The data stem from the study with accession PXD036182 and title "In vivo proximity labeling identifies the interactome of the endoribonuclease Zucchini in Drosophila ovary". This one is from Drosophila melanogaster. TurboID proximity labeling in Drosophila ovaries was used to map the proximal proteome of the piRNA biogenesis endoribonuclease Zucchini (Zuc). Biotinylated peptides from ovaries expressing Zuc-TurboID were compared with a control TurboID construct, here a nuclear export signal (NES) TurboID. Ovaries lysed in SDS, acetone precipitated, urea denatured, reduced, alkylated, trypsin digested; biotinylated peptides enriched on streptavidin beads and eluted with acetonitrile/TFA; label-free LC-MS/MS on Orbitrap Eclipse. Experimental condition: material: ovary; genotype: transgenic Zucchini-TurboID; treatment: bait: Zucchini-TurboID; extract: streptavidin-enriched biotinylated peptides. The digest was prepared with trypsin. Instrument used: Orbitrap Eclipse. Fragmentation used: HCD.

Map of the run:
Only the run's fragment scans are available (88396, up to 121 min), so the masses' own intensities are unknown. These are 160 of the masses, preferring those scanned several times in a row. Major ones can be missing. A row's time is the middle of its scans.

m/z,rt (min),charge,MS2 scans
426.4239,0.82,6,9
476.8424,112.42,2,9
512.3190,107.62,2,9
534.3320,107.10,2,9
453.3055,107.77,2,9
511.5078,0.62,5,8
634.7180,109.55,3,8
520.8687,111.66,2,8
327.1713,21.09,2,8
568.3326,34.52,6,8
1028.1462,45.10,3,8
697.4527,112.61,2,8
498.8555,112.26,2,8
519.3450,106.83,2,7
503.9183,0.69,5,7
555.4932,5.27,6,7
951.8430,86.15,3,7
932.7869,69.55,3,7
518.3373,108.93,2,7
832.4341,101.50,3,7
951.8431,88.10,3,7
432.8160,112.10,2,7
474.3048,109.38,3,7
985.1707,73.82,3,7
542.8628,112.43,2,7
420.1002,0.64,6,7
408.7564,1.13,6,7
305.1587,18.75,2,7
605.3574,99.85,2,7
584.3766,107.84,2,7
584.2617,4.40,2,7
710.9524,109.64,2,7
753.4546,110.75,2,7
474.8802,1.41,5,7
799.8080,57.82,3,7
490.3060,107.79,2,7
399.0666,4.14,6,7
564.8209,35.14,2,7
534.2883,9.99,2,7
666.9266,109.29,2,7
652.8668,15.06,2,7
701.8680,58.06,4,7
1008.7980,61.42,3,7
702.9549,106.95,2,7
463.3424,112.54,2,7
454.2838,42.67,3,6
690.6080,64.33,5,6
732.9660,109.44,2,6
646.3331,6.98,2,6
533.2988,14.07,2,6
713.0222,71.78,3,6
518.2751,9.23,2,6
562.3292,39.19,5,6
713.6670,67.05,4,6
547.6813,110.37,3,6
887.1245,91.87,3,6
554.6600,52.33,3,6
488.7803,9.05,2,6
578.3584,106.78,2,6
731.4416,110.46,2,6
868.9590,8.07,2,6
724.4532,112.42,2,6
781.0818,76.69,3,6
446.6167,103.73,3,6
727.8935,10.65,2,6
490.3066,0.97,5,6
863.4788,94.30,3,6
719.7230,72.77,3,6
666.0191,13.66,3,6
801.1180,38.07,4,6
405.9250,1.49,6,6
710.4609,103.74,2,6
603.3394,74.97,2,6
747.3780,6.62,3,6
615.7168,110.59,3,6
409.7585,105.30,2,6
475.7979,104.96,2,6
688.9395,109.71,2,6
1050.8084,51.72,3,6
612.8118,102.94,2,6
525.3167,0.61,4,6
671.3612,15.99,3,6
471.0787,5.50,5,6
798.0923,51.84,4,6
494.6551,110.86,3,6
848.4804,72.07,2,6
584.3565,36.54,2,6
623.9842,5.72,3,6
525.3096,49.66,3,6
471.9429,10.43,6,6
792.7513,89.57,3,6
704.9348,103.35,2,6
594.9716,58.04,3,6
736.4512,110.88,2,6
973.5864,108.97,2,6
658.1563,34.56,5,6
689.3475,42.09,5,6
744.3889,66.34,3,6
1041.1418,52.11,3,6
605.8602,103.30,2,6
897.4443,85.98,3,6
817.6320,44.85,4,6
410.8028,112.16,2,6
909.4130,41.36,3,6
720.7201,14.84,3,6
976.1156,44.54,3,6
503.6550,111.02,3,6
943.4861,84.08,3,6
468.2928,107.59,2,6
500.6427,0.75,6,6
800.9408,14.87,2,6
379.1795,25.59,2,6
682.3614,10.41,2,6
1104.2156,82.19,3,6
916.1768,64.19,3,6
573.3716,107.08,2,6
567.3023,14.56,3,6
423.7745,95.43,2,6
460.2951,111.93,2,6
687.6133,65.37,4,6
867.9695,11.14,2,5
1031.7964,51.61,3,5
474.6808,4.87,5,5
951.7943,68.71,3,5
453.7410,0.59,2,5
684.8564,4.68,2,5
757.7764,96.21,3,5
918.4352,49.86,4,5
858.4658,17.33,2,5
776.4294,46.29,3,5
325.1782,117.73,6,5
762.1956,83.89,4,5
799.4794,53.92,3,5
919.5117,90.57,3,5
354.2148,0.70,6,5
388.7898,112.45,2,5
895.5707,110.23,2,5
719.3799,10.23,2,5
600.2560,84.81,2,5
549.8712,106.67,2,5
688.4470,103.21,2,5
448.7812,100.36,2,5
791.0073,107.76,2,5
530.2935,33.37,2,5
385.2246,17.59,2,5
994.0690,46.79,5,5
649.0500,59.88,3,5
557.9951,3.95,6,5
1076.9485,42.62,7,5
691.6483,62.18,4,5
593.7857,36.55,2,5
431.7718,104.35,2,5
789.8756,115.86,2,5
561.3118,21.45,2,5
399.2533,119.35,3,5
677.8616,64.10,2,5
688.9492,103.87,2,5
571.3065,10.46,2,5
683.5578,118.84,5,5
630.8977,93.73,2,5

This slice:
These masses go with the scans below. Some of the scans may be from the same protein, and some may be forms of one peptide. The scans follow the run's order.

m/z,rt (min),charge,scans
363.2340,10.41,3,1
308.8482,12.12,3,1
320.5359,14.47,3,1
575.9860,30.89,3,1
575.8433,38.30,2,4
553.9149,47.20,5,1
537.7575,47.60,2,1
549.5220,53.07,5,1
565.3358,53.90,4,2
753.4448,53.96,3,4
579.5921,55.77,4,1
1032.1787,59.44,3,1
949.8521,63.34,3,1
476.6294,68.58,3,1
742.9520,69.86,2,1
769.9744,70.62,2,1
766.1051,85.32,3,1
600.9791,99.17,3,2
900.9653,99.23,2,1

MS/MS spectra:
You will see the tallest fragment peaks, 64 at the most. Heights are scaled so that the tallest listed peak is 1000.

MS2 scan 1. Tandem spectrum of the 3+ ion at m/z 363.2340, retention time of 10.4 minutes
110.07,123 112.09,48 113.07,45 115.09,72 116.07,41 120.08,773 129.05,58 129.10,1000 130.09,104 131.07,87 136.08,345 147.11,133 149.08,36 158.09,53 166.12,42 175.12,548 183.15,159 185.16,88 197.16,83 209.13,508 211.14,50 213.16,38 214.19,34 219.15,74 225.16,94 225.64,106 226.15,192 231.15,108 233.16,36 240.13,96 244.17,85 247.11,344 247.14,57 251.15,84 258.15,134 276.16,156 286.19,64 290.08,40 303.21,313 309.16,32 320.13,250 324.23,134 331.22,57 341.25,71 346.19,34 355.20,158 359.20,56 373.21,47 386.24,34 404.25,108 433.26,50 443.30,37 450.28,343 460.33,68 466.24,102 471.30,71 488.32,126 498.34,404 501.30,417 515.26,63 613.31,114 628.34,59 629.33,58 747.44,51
Peptide candidates: {"KIVFVPKEK": "near certain"}
Peak identities: 120.08 (F immonium) | 129.10 (y1-H2O) | 130.09 (y1-NH3) | 147.11 (y1) | 214.19 (a2) | 225.16 (b2-NH3) | 251.15 (y4++) | 258.15 (y2-H2O) | 276.16 (y2) | 324.23 (b3-NH3) | 341.25 (b3) | 355.20 (PKE internal) | 386.24 (y3-H2O) | 404.25 (y3) | 460.33 (a4) | 471.30 (b8++) | 488.32 (b4) | 501.30 (y4) | 747.44 (y6)

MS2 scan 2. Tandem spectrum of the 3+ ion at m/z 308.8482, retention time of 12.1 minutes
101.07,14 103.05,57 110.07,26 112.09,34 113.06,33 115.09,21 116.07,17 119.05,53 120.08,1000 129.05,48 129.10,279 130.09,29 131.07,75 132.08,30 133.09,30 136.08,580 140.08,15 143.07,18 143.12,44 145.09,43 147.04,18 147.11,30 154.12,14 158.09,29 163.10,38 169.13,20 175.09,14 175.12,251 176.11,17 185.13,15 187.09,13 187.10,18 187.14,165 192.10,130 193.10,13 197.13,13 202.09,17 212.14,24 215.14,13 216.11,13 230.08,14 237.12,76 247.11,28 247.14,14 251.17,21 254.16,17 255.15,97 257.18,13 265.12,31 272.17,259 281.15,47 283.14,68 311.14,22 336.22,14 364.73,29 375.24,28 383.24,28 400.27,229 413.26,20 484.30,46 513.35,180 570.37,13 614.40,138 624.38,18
Peptide candidates: {"FYTIKPR": "near certain"}
Peak identities: 112.09 (R-NH3 immonium) | 120.08 (F immonium) | 136.08 (Y immonium) | 158.09 (y1-NH3) | 175.12 (y1) | 187.14 (TI-CO internal) | 197.13 (TI-H2O internal) | 215.14 (TI internal) | 237.12 (YT-CO internal) | 247.11 (YT-H2O internal) | 254.16 (y2-H2O) | 255.15 (y2-NH3) | 257.18 (y4++) | 265.12 (YT internal) | 272.17 (y2) | 283.14 (a2) | 311.14 (b2) | 383.24 (y3-NH3) | 400.27 (y3) | 513.35 (y4) | 614.40 (y5)

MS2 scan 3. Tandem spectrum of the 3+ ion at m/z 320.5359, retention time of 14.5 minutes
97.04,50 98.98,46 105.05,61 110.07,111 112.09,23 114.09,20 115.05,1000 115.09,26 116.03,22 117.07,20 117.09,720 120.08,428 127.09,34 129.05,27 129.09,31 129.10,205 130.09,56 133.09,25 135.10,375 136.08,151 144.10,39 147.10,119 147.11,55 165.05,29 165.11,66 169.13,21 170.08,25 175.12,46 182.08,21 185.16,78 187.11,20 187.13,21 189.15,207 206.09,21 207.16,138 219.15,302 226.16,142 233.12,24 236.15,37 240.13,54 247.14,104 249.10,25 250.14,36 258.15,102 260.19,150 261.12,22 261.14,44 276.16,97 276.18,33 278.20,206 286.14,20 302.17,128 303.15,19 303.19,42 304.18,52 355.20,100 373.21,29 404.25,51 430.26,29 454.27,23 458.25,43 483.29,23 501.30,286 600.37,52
Compared with scan 1, the neutral mass is about 128.09 Da lighter. The peaks in common include scan 1's y1, y2, y3 and y4.
Peptide candidates: {"IVFVPKEK": "near certain"}
Peak identities: 120.08 (F immonium) | 129.10 (y1-H2O) | 130.09 (y1-NH3) | 147.11 (y1) | 185.16 (a2) | 258.15 (y2-H2O) | 276.16 (y2) | 404.25 (y3) | 483.29 (y4-H2O) | 501.30 (y4) | 600.37 (y5)

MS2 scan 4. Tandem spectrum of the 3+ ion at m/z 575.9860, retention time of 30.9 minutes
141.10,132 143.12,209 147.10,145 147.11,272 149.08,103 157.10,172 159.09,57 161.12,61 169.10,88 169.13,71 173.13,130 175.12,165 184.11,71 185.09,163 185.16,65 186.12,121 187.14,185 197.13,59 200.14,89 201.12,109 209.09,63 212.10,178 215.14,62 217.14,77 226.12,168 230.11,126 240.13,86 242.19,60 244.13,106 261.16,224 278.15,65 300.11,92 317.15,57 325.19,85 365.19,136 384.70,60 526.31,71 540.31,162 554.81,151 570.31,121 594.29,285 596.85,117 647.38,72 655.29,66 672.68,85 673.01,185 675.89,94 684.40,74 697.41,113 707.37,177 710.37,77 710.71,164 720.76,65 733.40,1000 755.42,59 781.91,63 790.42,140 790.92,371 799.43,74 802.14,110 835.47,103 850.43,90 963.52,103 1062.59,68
Peptide candidates: {"C(+39.99)RAAGIRVIVITGDNK": "likely"}
Peak identities: 147.11 (y1) | 244.13 (y2-NH3) | 261.16 (y2) | 300.11 (b2) | 384.70 (b7++) | 540.31 (b10++) | 570.31 (parent-NH3+++) | 596.85 (b11++) | 647.38 (b12++) | 675.89 (b13++) | 733.40 (b14++) | 781.91 (b15-NH3++) | 790.42 (b15++) | 850.43 (b8-NH3) | 963.52 (b9-NH3) | 1062.59 (b10-NH3)

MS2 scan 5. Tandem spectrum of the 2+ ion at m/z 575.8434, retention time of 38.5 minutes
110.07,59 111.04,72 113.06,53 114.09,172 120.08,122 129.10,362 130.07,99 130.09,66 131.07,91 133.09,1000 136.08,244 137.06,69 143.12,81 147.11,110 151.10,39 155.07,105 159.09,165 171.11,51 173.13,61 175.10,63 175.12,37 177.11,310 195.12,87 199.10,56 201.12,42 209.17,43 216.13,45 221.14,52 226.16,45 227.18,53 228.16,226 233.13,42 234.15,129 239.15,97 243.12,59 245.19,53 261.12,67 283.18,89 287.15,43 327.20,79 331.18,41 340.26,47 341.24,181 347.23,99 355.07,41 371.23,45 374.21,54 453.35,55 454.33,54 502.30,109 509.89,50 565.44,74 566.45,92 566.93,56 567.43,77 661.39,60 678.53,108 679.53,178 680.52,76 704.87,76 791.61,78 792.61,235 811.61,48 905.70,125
Peptide candidates: unassigned

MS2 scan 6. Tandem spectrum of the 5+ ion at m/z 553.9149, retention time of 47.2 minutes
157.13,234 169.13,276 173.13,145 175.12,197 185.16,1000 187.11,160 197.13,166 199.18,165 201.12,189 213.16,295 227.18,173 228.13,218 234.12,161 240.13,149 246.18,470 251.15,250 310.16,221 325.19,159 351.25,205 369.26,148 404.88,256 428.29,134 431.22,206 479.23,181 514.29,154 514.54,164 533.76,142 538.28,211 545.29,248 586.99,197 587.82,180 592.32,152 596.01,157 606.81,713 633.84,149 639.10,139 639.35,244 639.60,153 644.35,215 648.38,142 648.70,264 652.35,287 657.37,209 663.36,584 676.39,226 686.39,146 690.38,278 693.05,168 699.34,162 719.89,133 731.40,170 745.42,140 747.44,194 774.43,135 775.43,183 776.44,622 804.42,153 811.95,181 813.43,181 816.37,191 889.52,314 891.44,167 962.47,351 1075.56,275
Peptide candidates: {"VLPVQHSISEKFLLLVAC(+57.02)NKQDVK": "very likely"}
Peak identities: 185.16 (a2) | 213.16 (b2) | 246.18 (y2) | 325.19 (PVQ internal) | 587.82 (y10++) | 644.35 (y11++) | 657.37 (b6-NH3) | 731.40 (y6) | 774.43 (y13++) | 891.44 (y7) | 962.47 (y8)

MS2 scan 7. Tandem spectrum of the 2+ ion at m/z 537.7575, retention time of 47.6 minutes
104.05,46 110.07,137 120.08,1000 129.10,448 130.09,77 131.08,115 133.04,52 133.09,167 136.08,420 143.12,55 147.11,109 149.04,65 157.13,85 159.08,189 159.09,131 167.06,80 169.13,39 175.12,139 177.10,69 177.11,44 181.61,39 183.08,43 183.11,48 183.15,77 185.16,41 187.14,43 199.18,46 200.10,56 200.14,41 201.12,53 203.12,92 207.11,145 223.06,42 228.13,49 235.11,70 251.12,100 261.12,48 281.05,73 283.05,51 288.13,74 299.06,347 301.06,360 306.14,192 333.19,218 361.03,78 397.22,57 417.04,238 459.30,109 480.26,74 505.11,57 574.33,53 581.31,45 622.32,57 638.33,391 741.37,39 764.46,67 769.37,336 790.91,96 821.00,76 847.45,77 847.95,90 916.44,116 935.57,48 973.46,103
Peptide candidates: {"TGFMGTFWK": "near certain"}
Peak identities: 104.05 (M immonium) | 120.08 (F immonium) | 129.10 (y1-H2O) | 130.09 (y1-NH3) | 131.08 (a2) | 147.11 (y1) | 159.08 (b2) | 159.09 (W immonium) | 288.13 (b3-H2O) | 306.14 (b3) | 333.19 (y2) | 480.26 (y3) | 581.31 (y4) | 638.33 (y5) | 769.37 (y6) | 916.44 (y7) | 973.46 (y8)

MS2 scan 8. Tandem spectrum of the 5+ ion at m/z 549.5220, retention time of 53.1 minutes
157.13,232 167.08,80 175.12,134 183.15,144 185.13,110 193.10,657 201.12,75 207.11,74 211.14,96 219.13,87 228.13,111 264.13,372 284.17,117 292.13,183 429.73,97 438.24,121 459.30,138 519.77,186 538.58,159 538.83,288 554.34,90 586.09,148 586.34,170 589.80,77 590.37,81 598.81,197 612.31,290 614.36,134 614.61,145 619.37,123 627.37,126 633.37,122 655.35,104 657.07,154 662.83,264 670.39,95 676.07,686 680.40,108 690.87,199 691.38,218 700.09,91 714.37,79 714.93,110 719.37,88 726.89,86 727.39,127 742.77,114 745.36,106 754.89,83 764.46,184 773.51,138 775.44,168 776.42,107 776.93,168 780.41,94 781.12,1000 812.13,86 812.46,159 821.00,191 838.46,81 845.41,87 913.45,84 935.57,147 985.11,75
Peptide candidates: {"VPLTSALKAKILALTGQYGTGRDTLR": "very likely"}
Peak identities: 175.12 (y1) | 429.73 (y8-NH3++) | 438.24 (y8++) | 519.77 (y9++) | 612.31 (y11++) | 662.83 (y12++) | 719.37 (y13++) | 754.89 (y14++) | 812.13 (y23+++) | 812.46 (y23+++ isotope)

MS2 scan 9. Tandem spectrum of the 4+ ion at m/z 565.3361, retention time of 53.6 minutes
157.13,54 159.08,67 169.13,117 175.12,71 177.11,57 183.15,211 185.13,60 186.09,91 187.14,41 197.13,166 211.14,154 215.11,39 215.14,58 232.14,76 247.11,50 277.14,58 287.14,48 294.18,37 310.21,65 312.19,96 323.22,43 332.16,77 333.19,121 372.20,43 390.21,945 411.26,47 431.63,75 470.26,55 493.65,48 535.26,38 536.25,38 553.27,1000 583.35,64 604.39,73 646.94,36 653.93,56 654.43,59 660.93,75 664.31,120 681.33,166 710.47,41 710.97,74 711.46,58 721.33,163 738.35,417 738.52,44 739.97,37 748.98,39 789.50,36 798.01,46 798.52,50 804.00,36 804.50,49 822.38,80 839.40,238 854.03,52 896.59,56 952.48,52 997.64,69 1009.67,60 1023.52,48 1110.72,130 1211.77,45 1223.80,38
Peptide candidates: {"VPLTSALKAKILALTGQYGTGR": "near certain"}
Peak identities: 157.13 (AL-CO internal) | 159.08 (SA internal) | 169.13 (a2) | 175.12 (y1) | 183.15 (PL-CO internal) | 185.13 (AL internal) | 186.09 (GQ internal) | 187.14 (LT-CO internal) | 197.13 (b2) | 211.14 (PL internal) | 215.11 (y2-NH3) | 215.14 (LT internal) | 232.14 (y2) | 277.14 (y5++) | 287.14 (TGQ internal) | 294.18 (PLT-H2O internal) | 310.21 (b3) | 312.19 (PLT internal) | 332.16 (y6-H2O++) | 333.19 (y3) | 372.20 (y4-H2O) | 390.21 (y4) | 411.26 (b4) | 470.26 (PLTSA internal) | 535.26 (y5-H2O) | 536.25 (y5-NH3) | 553.27 (y5) | 583.35 (PLTSAL internal) | 653.93 (b13++) | 654.43 (b13++ isotope) | 664.31 (y6-NH3) | 681.33 (y6) | 710.47 (b14++) | 721.33 (y7-NH3) | 738.35 (y7) | 789.50 (b16++) | 822.38 (y8-NH3) | 839.40 (y8) | 952.48 (y9) | 1023.52 (y10)

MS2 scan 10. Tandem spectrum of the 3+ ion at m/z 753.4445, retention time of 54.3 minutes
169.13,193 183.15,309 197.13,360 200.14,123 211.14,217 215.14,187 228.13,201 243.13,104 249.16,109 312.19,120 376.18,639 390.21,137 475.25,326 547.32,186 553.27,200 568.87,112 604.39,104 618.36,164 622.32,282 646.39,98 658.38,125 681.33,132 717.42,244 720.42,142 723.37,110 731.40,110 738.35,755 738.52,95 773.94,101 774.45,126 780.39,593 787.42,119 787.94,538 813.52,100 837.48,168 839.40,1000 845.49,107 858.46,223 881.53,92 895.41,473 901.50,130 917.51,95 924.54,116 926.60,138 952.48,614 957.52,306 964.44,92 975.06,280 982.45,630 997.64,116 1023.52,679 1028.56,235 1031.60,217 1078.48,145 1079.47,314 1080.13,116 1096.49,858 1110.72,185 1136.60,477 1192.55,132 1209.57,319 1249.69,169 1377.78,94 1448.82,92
Same neutral mass as scan 9, in a different charge state. Shared peaks include scan 9's b2, y4, y5, y6, y7, y8, y9 and y10.
Peptide candidates: {"VPLTSALKAKILALTGQYGTGR": "near certain"}
Peak identities: 169.13 (a2) | 197.13 (b2) | 312.19 (PLT internal) | 390.21 (y4) | 553.27 (y5) | 681.33 (y6) | 720.42 (y21+++) | 738.35 (y7) | 839.40 (y8) | 924.54 (y18++) | 952.48 (y9) | 975.06 (y19++) | 1023.52 (y10) | 1031.60 (y20++) | 1080.13 (y21++) | 1136.60 (y11) | 1249.69 (y12) | 1377.78 (y13) | 1448.82 (y14)
Probable second peptide in the scan: IEKSTVEAVAKYIAAVQINSDGTFVGGDK, charge 4, m/z 753.40; its peaks: 243.13 (b2) | 376.18 (y4) | 475.25 (y5) | 622.32 (y6) | 658.38 (b6) | 723.37 (y7) | 780.39 (y8) | 787.42 (b7) | 858.46 (b8) | 895.41 (y9) | 957.52 (b9) | 982.45 (y10) | 1028.56 (b10) | 1096.49 (y11) | 1209.57 (y12)

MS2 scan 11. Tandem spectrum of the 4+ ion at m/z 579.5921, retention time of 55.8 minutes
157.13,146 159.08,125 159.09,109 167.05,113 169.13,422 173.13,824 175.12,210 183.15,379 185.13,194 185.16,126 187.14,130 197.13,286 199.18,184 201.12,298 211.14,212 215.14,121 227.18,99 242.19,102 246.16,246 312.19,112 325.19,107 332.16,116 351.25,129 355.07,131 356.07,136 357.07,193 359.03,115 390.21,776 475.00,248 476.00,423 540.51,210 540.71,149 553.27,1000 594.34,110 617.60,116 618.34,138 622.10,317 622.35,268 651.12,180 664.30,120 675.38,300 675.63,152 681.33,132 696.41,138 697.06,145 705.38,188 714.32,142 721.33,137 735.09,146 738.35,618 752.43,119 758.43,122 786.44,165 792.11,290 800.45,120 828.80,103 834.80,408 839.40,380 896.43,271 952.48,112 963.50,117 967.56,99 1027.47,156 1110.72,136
Peptide candidates: {"(+57.02)-VPLTSALKAKILALTGQYGTGR": "long shot", "VPLTSALK(+57.02)AKILALTGQYGTGR": "long shot", "VPLTSALKAK(+57.02)ILALTGQYGTGR": "long shot"}
The doubt is over which residue is modified.
Peak identities for the first candidate: 175.12 (y1) | 312.19 (PLT internal) | 332.16 (y6-H2O++) | 390.21 (y4) | 553.27 (y5) | 664.30 (y6-NH3) | 681.33 (y6) | 721.33 (y7-NH3) | 738.35 (y7) | 839.40 (y8) | 952.48 (y9)

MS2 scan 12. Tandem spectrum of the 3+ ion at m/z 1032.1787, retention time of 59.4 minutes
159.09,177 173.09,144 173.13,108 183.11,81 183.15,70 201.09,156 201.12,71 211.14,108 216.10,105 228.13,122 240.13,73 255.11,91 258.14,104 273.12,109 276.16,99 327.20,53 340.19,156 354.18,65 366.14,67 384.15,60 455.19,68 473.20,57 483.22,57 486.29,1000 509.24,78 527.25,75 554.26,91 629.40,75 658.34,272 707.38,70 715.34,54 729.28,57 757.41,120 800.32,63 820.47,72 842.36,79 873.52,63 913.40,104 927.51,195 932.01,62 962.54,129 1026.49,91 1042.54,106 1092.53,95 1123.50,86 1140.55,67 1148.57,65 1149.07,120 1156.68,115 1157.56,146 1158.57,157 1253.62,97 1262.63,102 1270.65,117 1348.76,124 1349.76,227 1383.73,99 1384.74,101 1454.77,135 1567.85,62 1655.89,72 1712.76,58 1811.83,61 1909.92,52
Peptide candidates: {"AEGNTVQVLAC(+57.02)C(+57.02)HSLALLDDGLVGDPLEK": "near certain"}
Peak identities: 173.09 (a2) | 173.13 (TV-CO internal) | 183.11 (TV-H2O internal) | 183.15 (PL-CO internal) | 201.09 (b2) | 201.12 (TV internal) | 211.14 (PL internal) | 216.10 (NT internal) | 228.13 (VQ internal) | 255.11 (GNT-H2O internal) | 258.14 (y2-H2O) | 273.12 (GNT internal) | 276.16 (y2) | 327.20 (VQV internal) | 340.19 (PLE internal) | 455.19 (b5-H2O) | 473.20 (b5) | 486.29 (y4) | 554.26 (b6-H2O) | 658.34 (y6) | 757.41 (y7) | 927.51 (y9) | 1026.49 (parent-NH3+++) | 1042.54 (y10) | 1140.55 (y11-NH3) | 1148.57 (y21++) | 1149.07 (y21++ isotope) | 1157.56 (y11) | 1158.57 (y11 isotope) | 1253.62 (y12-NH3) | 1270.65 (y12) | 1383.73 (y13) | 1384.74 (y13 isotope) | 1454.77 (y14) | 1567.85 (y15)

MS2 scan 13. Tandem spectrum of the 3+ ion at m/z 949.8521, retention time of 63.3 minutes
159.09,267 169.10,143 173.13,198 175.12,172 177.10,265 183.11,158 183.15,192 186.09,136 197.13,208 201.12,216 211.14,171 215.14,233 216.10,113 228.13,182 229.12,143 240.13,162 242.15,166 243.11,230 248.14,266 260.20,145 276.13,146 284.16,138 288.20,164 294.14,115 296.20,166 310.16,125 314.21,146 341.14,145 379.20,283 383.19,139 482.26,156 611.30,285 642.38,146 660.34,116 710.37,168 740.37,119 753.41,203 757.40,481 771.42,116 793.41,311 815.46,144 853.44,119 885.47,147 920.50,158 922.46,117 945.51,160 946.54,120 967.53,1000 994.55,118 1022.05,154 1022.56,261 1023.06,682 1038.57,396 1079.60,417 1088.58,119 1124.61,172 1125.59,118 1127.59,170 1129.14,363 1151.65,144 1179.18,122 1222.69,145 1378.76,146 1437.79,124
Peptide candidates: {"LSPNELVNVSISTNNLLAPLPPPYQR with an M+1 precursor": "very likely"}
Peak identities: 173.13 (a2) | 175.12 (y1) | 183.11 (b2-H2O) | 201.12 (b2) | 341.14 (PNE internal) | 379.20 (y6++) | 660.34 (y5) | 740.37 (y6-NH3) | 753.41 (b7) | 757.40 (y6) | 853.44 (y7-NH3) | 967.53 (y8) | 1038.57 (y9) | 1088.58 (y20-NH3++) | 1151.65 (y10) | 1378.76 (y12)

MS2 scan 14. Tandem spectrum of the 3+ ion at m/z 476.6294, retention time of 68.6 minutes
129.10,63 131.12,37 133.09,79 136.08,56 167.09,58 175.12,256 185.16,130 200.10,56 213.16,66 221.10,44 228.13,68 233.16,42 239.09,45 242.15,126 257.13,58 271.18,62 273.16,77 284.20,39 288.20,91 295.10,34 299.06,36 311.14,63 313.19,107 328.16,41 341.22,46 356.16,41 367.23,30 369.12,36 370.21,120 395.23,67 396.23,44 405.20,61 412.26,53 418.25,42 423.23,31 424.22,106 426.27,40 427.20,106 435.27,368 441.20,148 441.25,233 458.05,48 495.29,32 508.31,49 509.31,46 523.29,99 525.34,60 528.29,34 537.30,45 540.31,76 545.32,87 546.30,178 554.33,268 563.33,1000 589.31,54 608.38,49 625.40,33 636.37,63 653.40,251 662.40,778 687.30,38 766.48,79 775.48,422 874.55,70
Peptide candidates: {"LQQALVLVQFLR": "near certain"}
Peak identities: 175.12 (y1) | 185.16 (LV-CO internal) | 200.10 (QA internal) | 213.16 (LV internal) | 228.13 (VQ internal) | 242.15 (b2) | 257.13 (QQ internal) | 271.18 (y2-NH3) | 284.20 (ALV internal) | 288.20 (y2) | 313.19 (QAL internal) | 328.16 (QQA internal) | 341.22 (LVQ internal) | 370.21 (b3) | 412.26 (QALV internal) | 418.25 (y3-NH3) | 423.23 (b4-H2O) | 424.22 (b4-NH3) | 435.27 (y3) | 441.25 (b4) | 537.30 (b5-NH3) | 545.32 (y4-H2O) | 546.30 (y4-NH3) | 554.33 (b5) | 563.33 (y4) | 625.40 (a6) | 636.37 (b6-NH3) | 653.40 (b6) | 662.40 (y5) | 766.48 (b7) | 775.48 (y6) | 874.55 (y7)

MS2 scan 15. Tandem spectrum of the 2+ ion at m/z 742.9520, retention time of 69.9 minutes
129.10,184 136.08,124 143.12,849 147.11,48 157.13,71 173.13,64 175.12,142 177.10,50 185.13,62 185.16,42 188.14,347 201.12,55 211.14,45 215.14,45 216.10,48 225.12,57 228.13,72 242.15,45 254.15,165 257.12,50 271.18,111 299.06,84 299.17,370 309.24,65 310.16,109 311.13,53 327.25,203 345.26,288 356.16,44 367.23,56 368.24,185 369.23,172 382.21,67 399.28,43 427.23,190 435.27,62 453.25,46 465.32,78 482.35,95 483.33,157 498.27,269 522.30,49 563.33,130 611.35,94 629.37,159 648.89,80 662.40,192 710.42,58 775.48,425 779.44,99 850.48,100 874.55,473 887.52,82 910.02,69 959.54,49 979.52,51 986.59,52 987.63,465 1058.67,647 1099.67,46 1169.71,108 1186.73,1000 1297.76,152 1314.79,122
Relative to scan 14, this peptide measures about 57.02 Da heavier. Shared peaks include scan 14's y1, y3, y4, y5, y6 and y7. Moved by the same mass: scan 14's b2 to 299.17, b3 to 427.23, b4 to 498.27, b5 to 611.35, b6 to 710.42.
Peptide candidates: {"(+57.02)-LQQALVLVQFLR": "very likely"}
Peak identities: 143.12 (a1) | 157.13 (AL-CO internal) | 175.12 (y1) | 185.13 (AL internal) | 228.13 (VQ internal) | 257.12 (QQ internal) | 271.18 (a2) | 299.17 (b2) | 427.23 (b3) | 435.27 (y3) | 498.27 (b4) | 563.33 (y4) | 611.35 (b5) | 662.40 (y5) | 710.42 (b6) | 775.48 (y6) | 874.55 (y7) | 987.63 (y8) | 1058.67 (y9) | 1169.71 (y10-NH3) | 1186.73 (y10) | 1297.76 (y11-NH3) | 1314.79 (y11)

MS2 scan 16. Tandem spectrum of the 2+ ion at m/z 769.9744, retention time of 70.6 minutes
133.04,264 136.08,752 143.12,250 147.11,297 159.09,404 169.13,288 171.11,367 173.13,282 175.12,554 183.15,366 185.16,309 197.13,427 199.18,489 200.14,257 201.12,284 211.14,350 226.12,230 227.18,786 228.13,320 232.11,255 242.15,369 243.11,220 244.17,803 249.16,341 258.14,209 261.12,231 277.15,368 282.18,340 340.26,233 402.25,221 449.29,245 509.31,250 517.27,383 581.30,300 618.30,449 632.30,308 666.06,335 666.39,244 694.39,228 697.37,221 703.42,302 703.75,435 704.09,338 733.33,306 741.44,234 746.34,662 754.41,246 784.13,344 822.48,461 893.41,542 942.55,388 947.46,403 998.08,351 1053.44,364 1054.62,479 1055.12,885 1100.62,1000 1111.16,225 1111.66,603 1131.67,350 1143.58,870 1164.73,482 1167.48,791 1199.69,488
Peptide candidates: {"ILIVGTGGLALWAVR": "very likely"}
Peak identities: 159.09 (W immonium) | 175.12 (y1) | 199.18 (a2) | 227.18 (b2) | 340.26 (b3) | 942.55 (y9) | 1100.62 (y11) | 1199.69 (y12)
Probable second peptide in the scan: SGLPAGSLAVSILPVTLDTPMNR, charge 3, m/z 770.42; its peaks: 258.14 (b3) | 618.30 (y5) | 733.33 (y6) | 754.41 (b9) | 947.46 (y8) | 1143.58 (y10)

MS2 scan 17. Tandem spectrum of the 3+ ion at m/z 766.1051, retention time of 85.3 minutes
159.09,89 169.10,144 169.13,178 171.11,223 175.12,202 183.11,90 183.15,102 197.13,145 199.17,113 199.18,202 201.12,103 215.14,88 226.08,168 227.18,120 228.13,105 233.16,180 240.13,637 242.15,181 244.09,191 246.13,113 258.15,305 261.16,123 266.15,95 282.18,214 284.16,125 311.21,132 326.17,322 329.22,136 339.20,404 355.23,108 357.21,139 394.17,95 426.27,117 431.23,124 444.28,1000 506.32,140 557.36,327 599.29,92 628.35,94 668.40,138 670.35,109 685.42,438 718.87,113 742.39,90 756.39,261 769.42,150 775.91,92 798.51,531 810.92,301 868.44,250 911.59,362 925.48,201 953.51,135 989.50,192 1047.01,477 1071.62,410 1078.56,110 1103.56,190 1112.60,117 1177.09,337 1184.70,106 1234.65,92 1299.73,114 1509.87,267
Peptide candidates: {"VASVPVSFPLDIC(+57.02)ILQLPTVK": "near certain"}
Peak identities: 169.13 (VP-CO internal) | 171.11 (b2) | 183.11 (TV-H2O internal) | 197.13 (VP internal) | 199.18 (IL-CO internal) | 201.12 (TV internal) | 227.18 (IL internal) | 240.13 (b3-H2O) | 242.15 (LQ internal) | 258.15 (b3) | 266.15 (SVP-H2O internal) | 284.16 (SVP internal) | 326.17 (PLD internal) | 329.22 (y3-H2O) | 339.20 (b4-H2O) | 355.23 (ILQ internal) | 357.21 (b4) | 426.27 (y4-H2O) | 431.23 (PVSF internal) | 444.28 (y4) | 557.36 (y5) | 599.29 (PLDIC(+57.02) internal) | 668.40 (y6-NH3) | 685.42 (y6) | 769.42 (b8-H2O) | 798.51 (y7) | 911.59 (y8) | 1071.62 (y9) | 1112.60 (b11) | 1184.70 (y10) | 1299.73 (y11) | 1509.87 (y13)

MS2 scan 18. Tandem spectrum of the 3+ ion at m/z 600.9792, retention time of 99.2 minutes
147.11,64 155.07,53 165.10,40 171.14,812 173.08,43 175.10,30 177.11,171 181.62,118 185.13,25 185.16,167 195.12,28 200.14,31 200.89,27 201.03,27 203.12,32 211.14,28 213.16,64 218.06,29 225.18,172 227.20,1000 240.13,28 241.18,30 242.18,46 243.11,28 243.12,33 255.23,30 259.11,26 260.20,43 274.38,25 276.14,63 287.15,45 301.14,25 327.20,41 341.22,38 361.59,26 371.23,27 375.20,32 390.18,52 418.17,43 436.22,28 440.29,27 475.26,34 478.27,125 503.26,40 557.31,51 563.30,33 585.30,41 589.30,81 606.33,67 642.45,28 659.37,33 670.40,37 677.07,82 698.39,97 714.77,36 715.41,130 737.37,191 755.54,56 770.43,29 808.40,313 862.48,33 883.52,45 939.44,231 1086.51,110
Peptide candidates: {"LVFQNIFMAMQSMIK": "near certain"}
Peak identities: 147.11 (y1) | 185.16 (a2) | 213.16 (b2) | 260.20 (y2) | 375.20 (VFQ internal) | 390.18 (FQN internal) | 418.17 (AMQS internal) | 478.27 (y4) | 503.26 (FQNI internal) | 585.30 (b5-NH3) | 589.30 (y5-NH3) | 606.33 (y5) | 698.39 (b6-NH3) | 715.41 (b6) | 737.37 (y6) | 808.40 (y7) | 862.48 (b7) | 939.44 (y8) | 1086.51 (y9)

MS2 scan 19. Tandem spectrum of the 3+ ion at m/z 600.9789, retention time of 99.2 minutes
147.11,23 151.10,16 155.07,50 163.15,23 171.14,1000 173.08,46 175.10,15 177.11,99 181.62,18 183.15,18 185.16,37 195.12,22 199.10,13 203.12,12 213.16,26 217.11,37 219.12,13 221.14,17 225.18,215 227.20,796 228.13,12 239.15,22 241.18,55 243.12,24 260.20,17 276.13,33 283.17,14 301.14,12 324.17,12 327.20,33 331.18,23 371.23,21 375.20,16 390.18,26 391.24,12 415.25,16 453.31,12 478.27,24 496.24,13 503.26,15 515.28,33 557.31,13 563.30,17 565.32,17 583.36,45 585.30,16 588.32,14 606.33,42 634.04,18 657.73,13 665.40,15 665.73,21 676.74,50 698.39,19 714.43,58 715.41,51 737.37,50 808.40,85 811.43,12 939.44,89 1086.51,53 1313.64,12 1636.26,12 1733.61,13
Same precursor as scan 18 and at about the same time. Shared peaks include that scan's y1, y2, y4, y5, y6, y7, y8 and y9.
Peptide candidates: {"LVFQNIFMAMQSMIK": "near certain"}
Peak identities: 147.11 (y1) | 185.16 (a2) | 213.16 (b2) | 260.20 (y2) | 391.24 (y3) | 478.27 (y4) | 585.30 (b5-NH3) | 588.32 (y5-H2O) | 606.33 (y5) | 698.39 (b6-NH3) | 715.41 (b6) | 737.37 (y6) | 808.40 (y7) | 939.44 (y8) | 1086.51 (y9) | 1313.64 (y11)

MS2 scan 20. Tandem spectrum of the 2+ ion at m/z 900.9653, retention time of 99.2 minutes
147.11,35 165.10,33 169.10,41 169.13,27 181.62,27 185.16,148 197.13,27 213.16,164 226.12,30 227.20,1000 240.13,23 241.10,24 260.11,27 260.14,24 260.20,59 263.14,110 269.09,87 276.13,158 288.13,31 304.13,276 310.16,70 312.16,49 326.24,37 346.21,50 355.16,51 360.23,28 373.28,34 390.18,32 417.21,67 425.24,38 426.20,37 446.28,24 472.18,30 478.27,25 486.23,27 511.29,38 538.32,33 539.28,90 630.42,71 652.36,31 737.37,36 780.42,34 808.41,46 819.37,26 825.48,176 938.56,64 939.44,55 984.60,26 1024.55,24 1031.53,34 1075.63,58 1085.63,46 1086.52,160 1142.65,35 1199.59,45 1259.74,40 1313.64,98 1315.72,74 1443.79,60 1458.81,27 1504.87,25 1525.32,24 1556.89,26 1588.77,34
Same neutral mass as scan 18, in a different charge state and at about the same time. Shared peaks include scan 18's b2, y1, y2, y4, y6, y7, y8 and y9.
Peptide candidates: {"LVFQNIFMAMQSMIK": "near certain"}
Peak identities: 147.11 (y1) | 185.16 (a2) | 213.16 (b2) | 260.20 (y2) | 360.23 (b3) | 390.18 (FQN internal) | 478.27 (y4) | 737.37 (y6) | 808.41 (y7) | 939.44 (y8) | 1086.52 (y9) | 1199.59 (y10) | 1313.64 (y11) | 1588.77 (y13)

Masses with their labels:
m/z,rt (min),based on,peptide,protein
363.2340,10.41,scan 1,KIVFVPKEK,Cyt-c1
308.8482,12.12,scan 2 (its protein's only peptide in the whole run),FYTIKPR,l(3)72Dn (rests on one peptide)
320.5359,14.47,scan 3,IVFVPKEK,Cyt-c1
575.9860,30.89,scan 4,C(+39.99)RAAGIRVIVITGDNK (uncertain),"SERCA, if the peptide is right"
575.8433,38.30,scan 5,unknown,-
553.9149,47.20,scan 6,VLPVQHSISEKFLLLVAC(+57.02)NKQDVK,clos
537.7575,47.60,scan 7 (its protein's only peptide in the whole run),TGFMGTFWK,ksh (rests on one peptide)
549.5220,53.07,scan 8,VPLTSALKAKILALTGQYGTGRDTLR,SERCA
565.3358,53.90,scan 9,VPLTSALKAKILALTGQYGTGR,SERCA
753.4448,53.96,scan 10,VPLTSALKAKILALTGQYGTGR,SERCA
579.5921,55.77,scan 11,(+57.02)-VPLTSALKAKILALTGQYGTGR (only a guess),"SERCA, if the peptide is right"
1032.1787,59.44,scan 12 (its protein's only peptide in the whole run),AEGNTVQVLAC(+57.02)C(+57.02)HSLALLDDGLVGDPLEK,BcDNA.GH06032 (Q9Y139) (rests on one peptide)
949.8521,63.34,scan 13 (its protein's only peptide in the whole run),LSPNELVNVSISTNNLLAPLPPPYQR with an M+1 precursor,l(3)72Dn (rests on one peptide)
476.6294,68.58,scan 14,LQQALVLVQFLR,alpha-Spec
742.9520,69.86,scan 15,(+57.02)-LQQALVLVQFLR,alpha-Spec
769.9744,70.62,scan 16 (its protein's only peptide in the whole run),ILIVGTGGLALWAVR,Drat (rests on one peptide)
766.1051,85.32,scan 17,VASVPVSFPLDIC(+57.02)ILQLPTVK,clos
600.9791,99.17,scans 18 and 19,LVFQNIFMAMQSMIK,Galphaq
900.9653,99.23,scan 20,LVFQNIFMAMQSMIK,Galphaq

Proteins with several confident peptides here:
- Scans 1 and 3: 2 peptides of Cytochrome c1, heme protein, mitochondrial (Cyt-c1, Q9VRL0). These scans cover residues 299-307 of its 307 residues.
- Scans 2 and 13: 2 peptides of Lethal (3) 72Dn, isoform B (l(3)72Dn, M9PFG1). These scans cover residues 22-28 and 668-693 of its 699 residues.
- Scans 6 and 17: 2 peptides of Closca (clos, A8DQW8). These scans cover residues 66-86 and 336-359 of its 1836 residues.
- Scans 8, 9 and 10: 2 peptides of Calcium-transporting ATPase sarcoplasmic/endoplasmic reticulum type (SERCA, P22700). These scans cover residues 535-560 of its 1020 residues. Scans 4 and 11 may belong here too.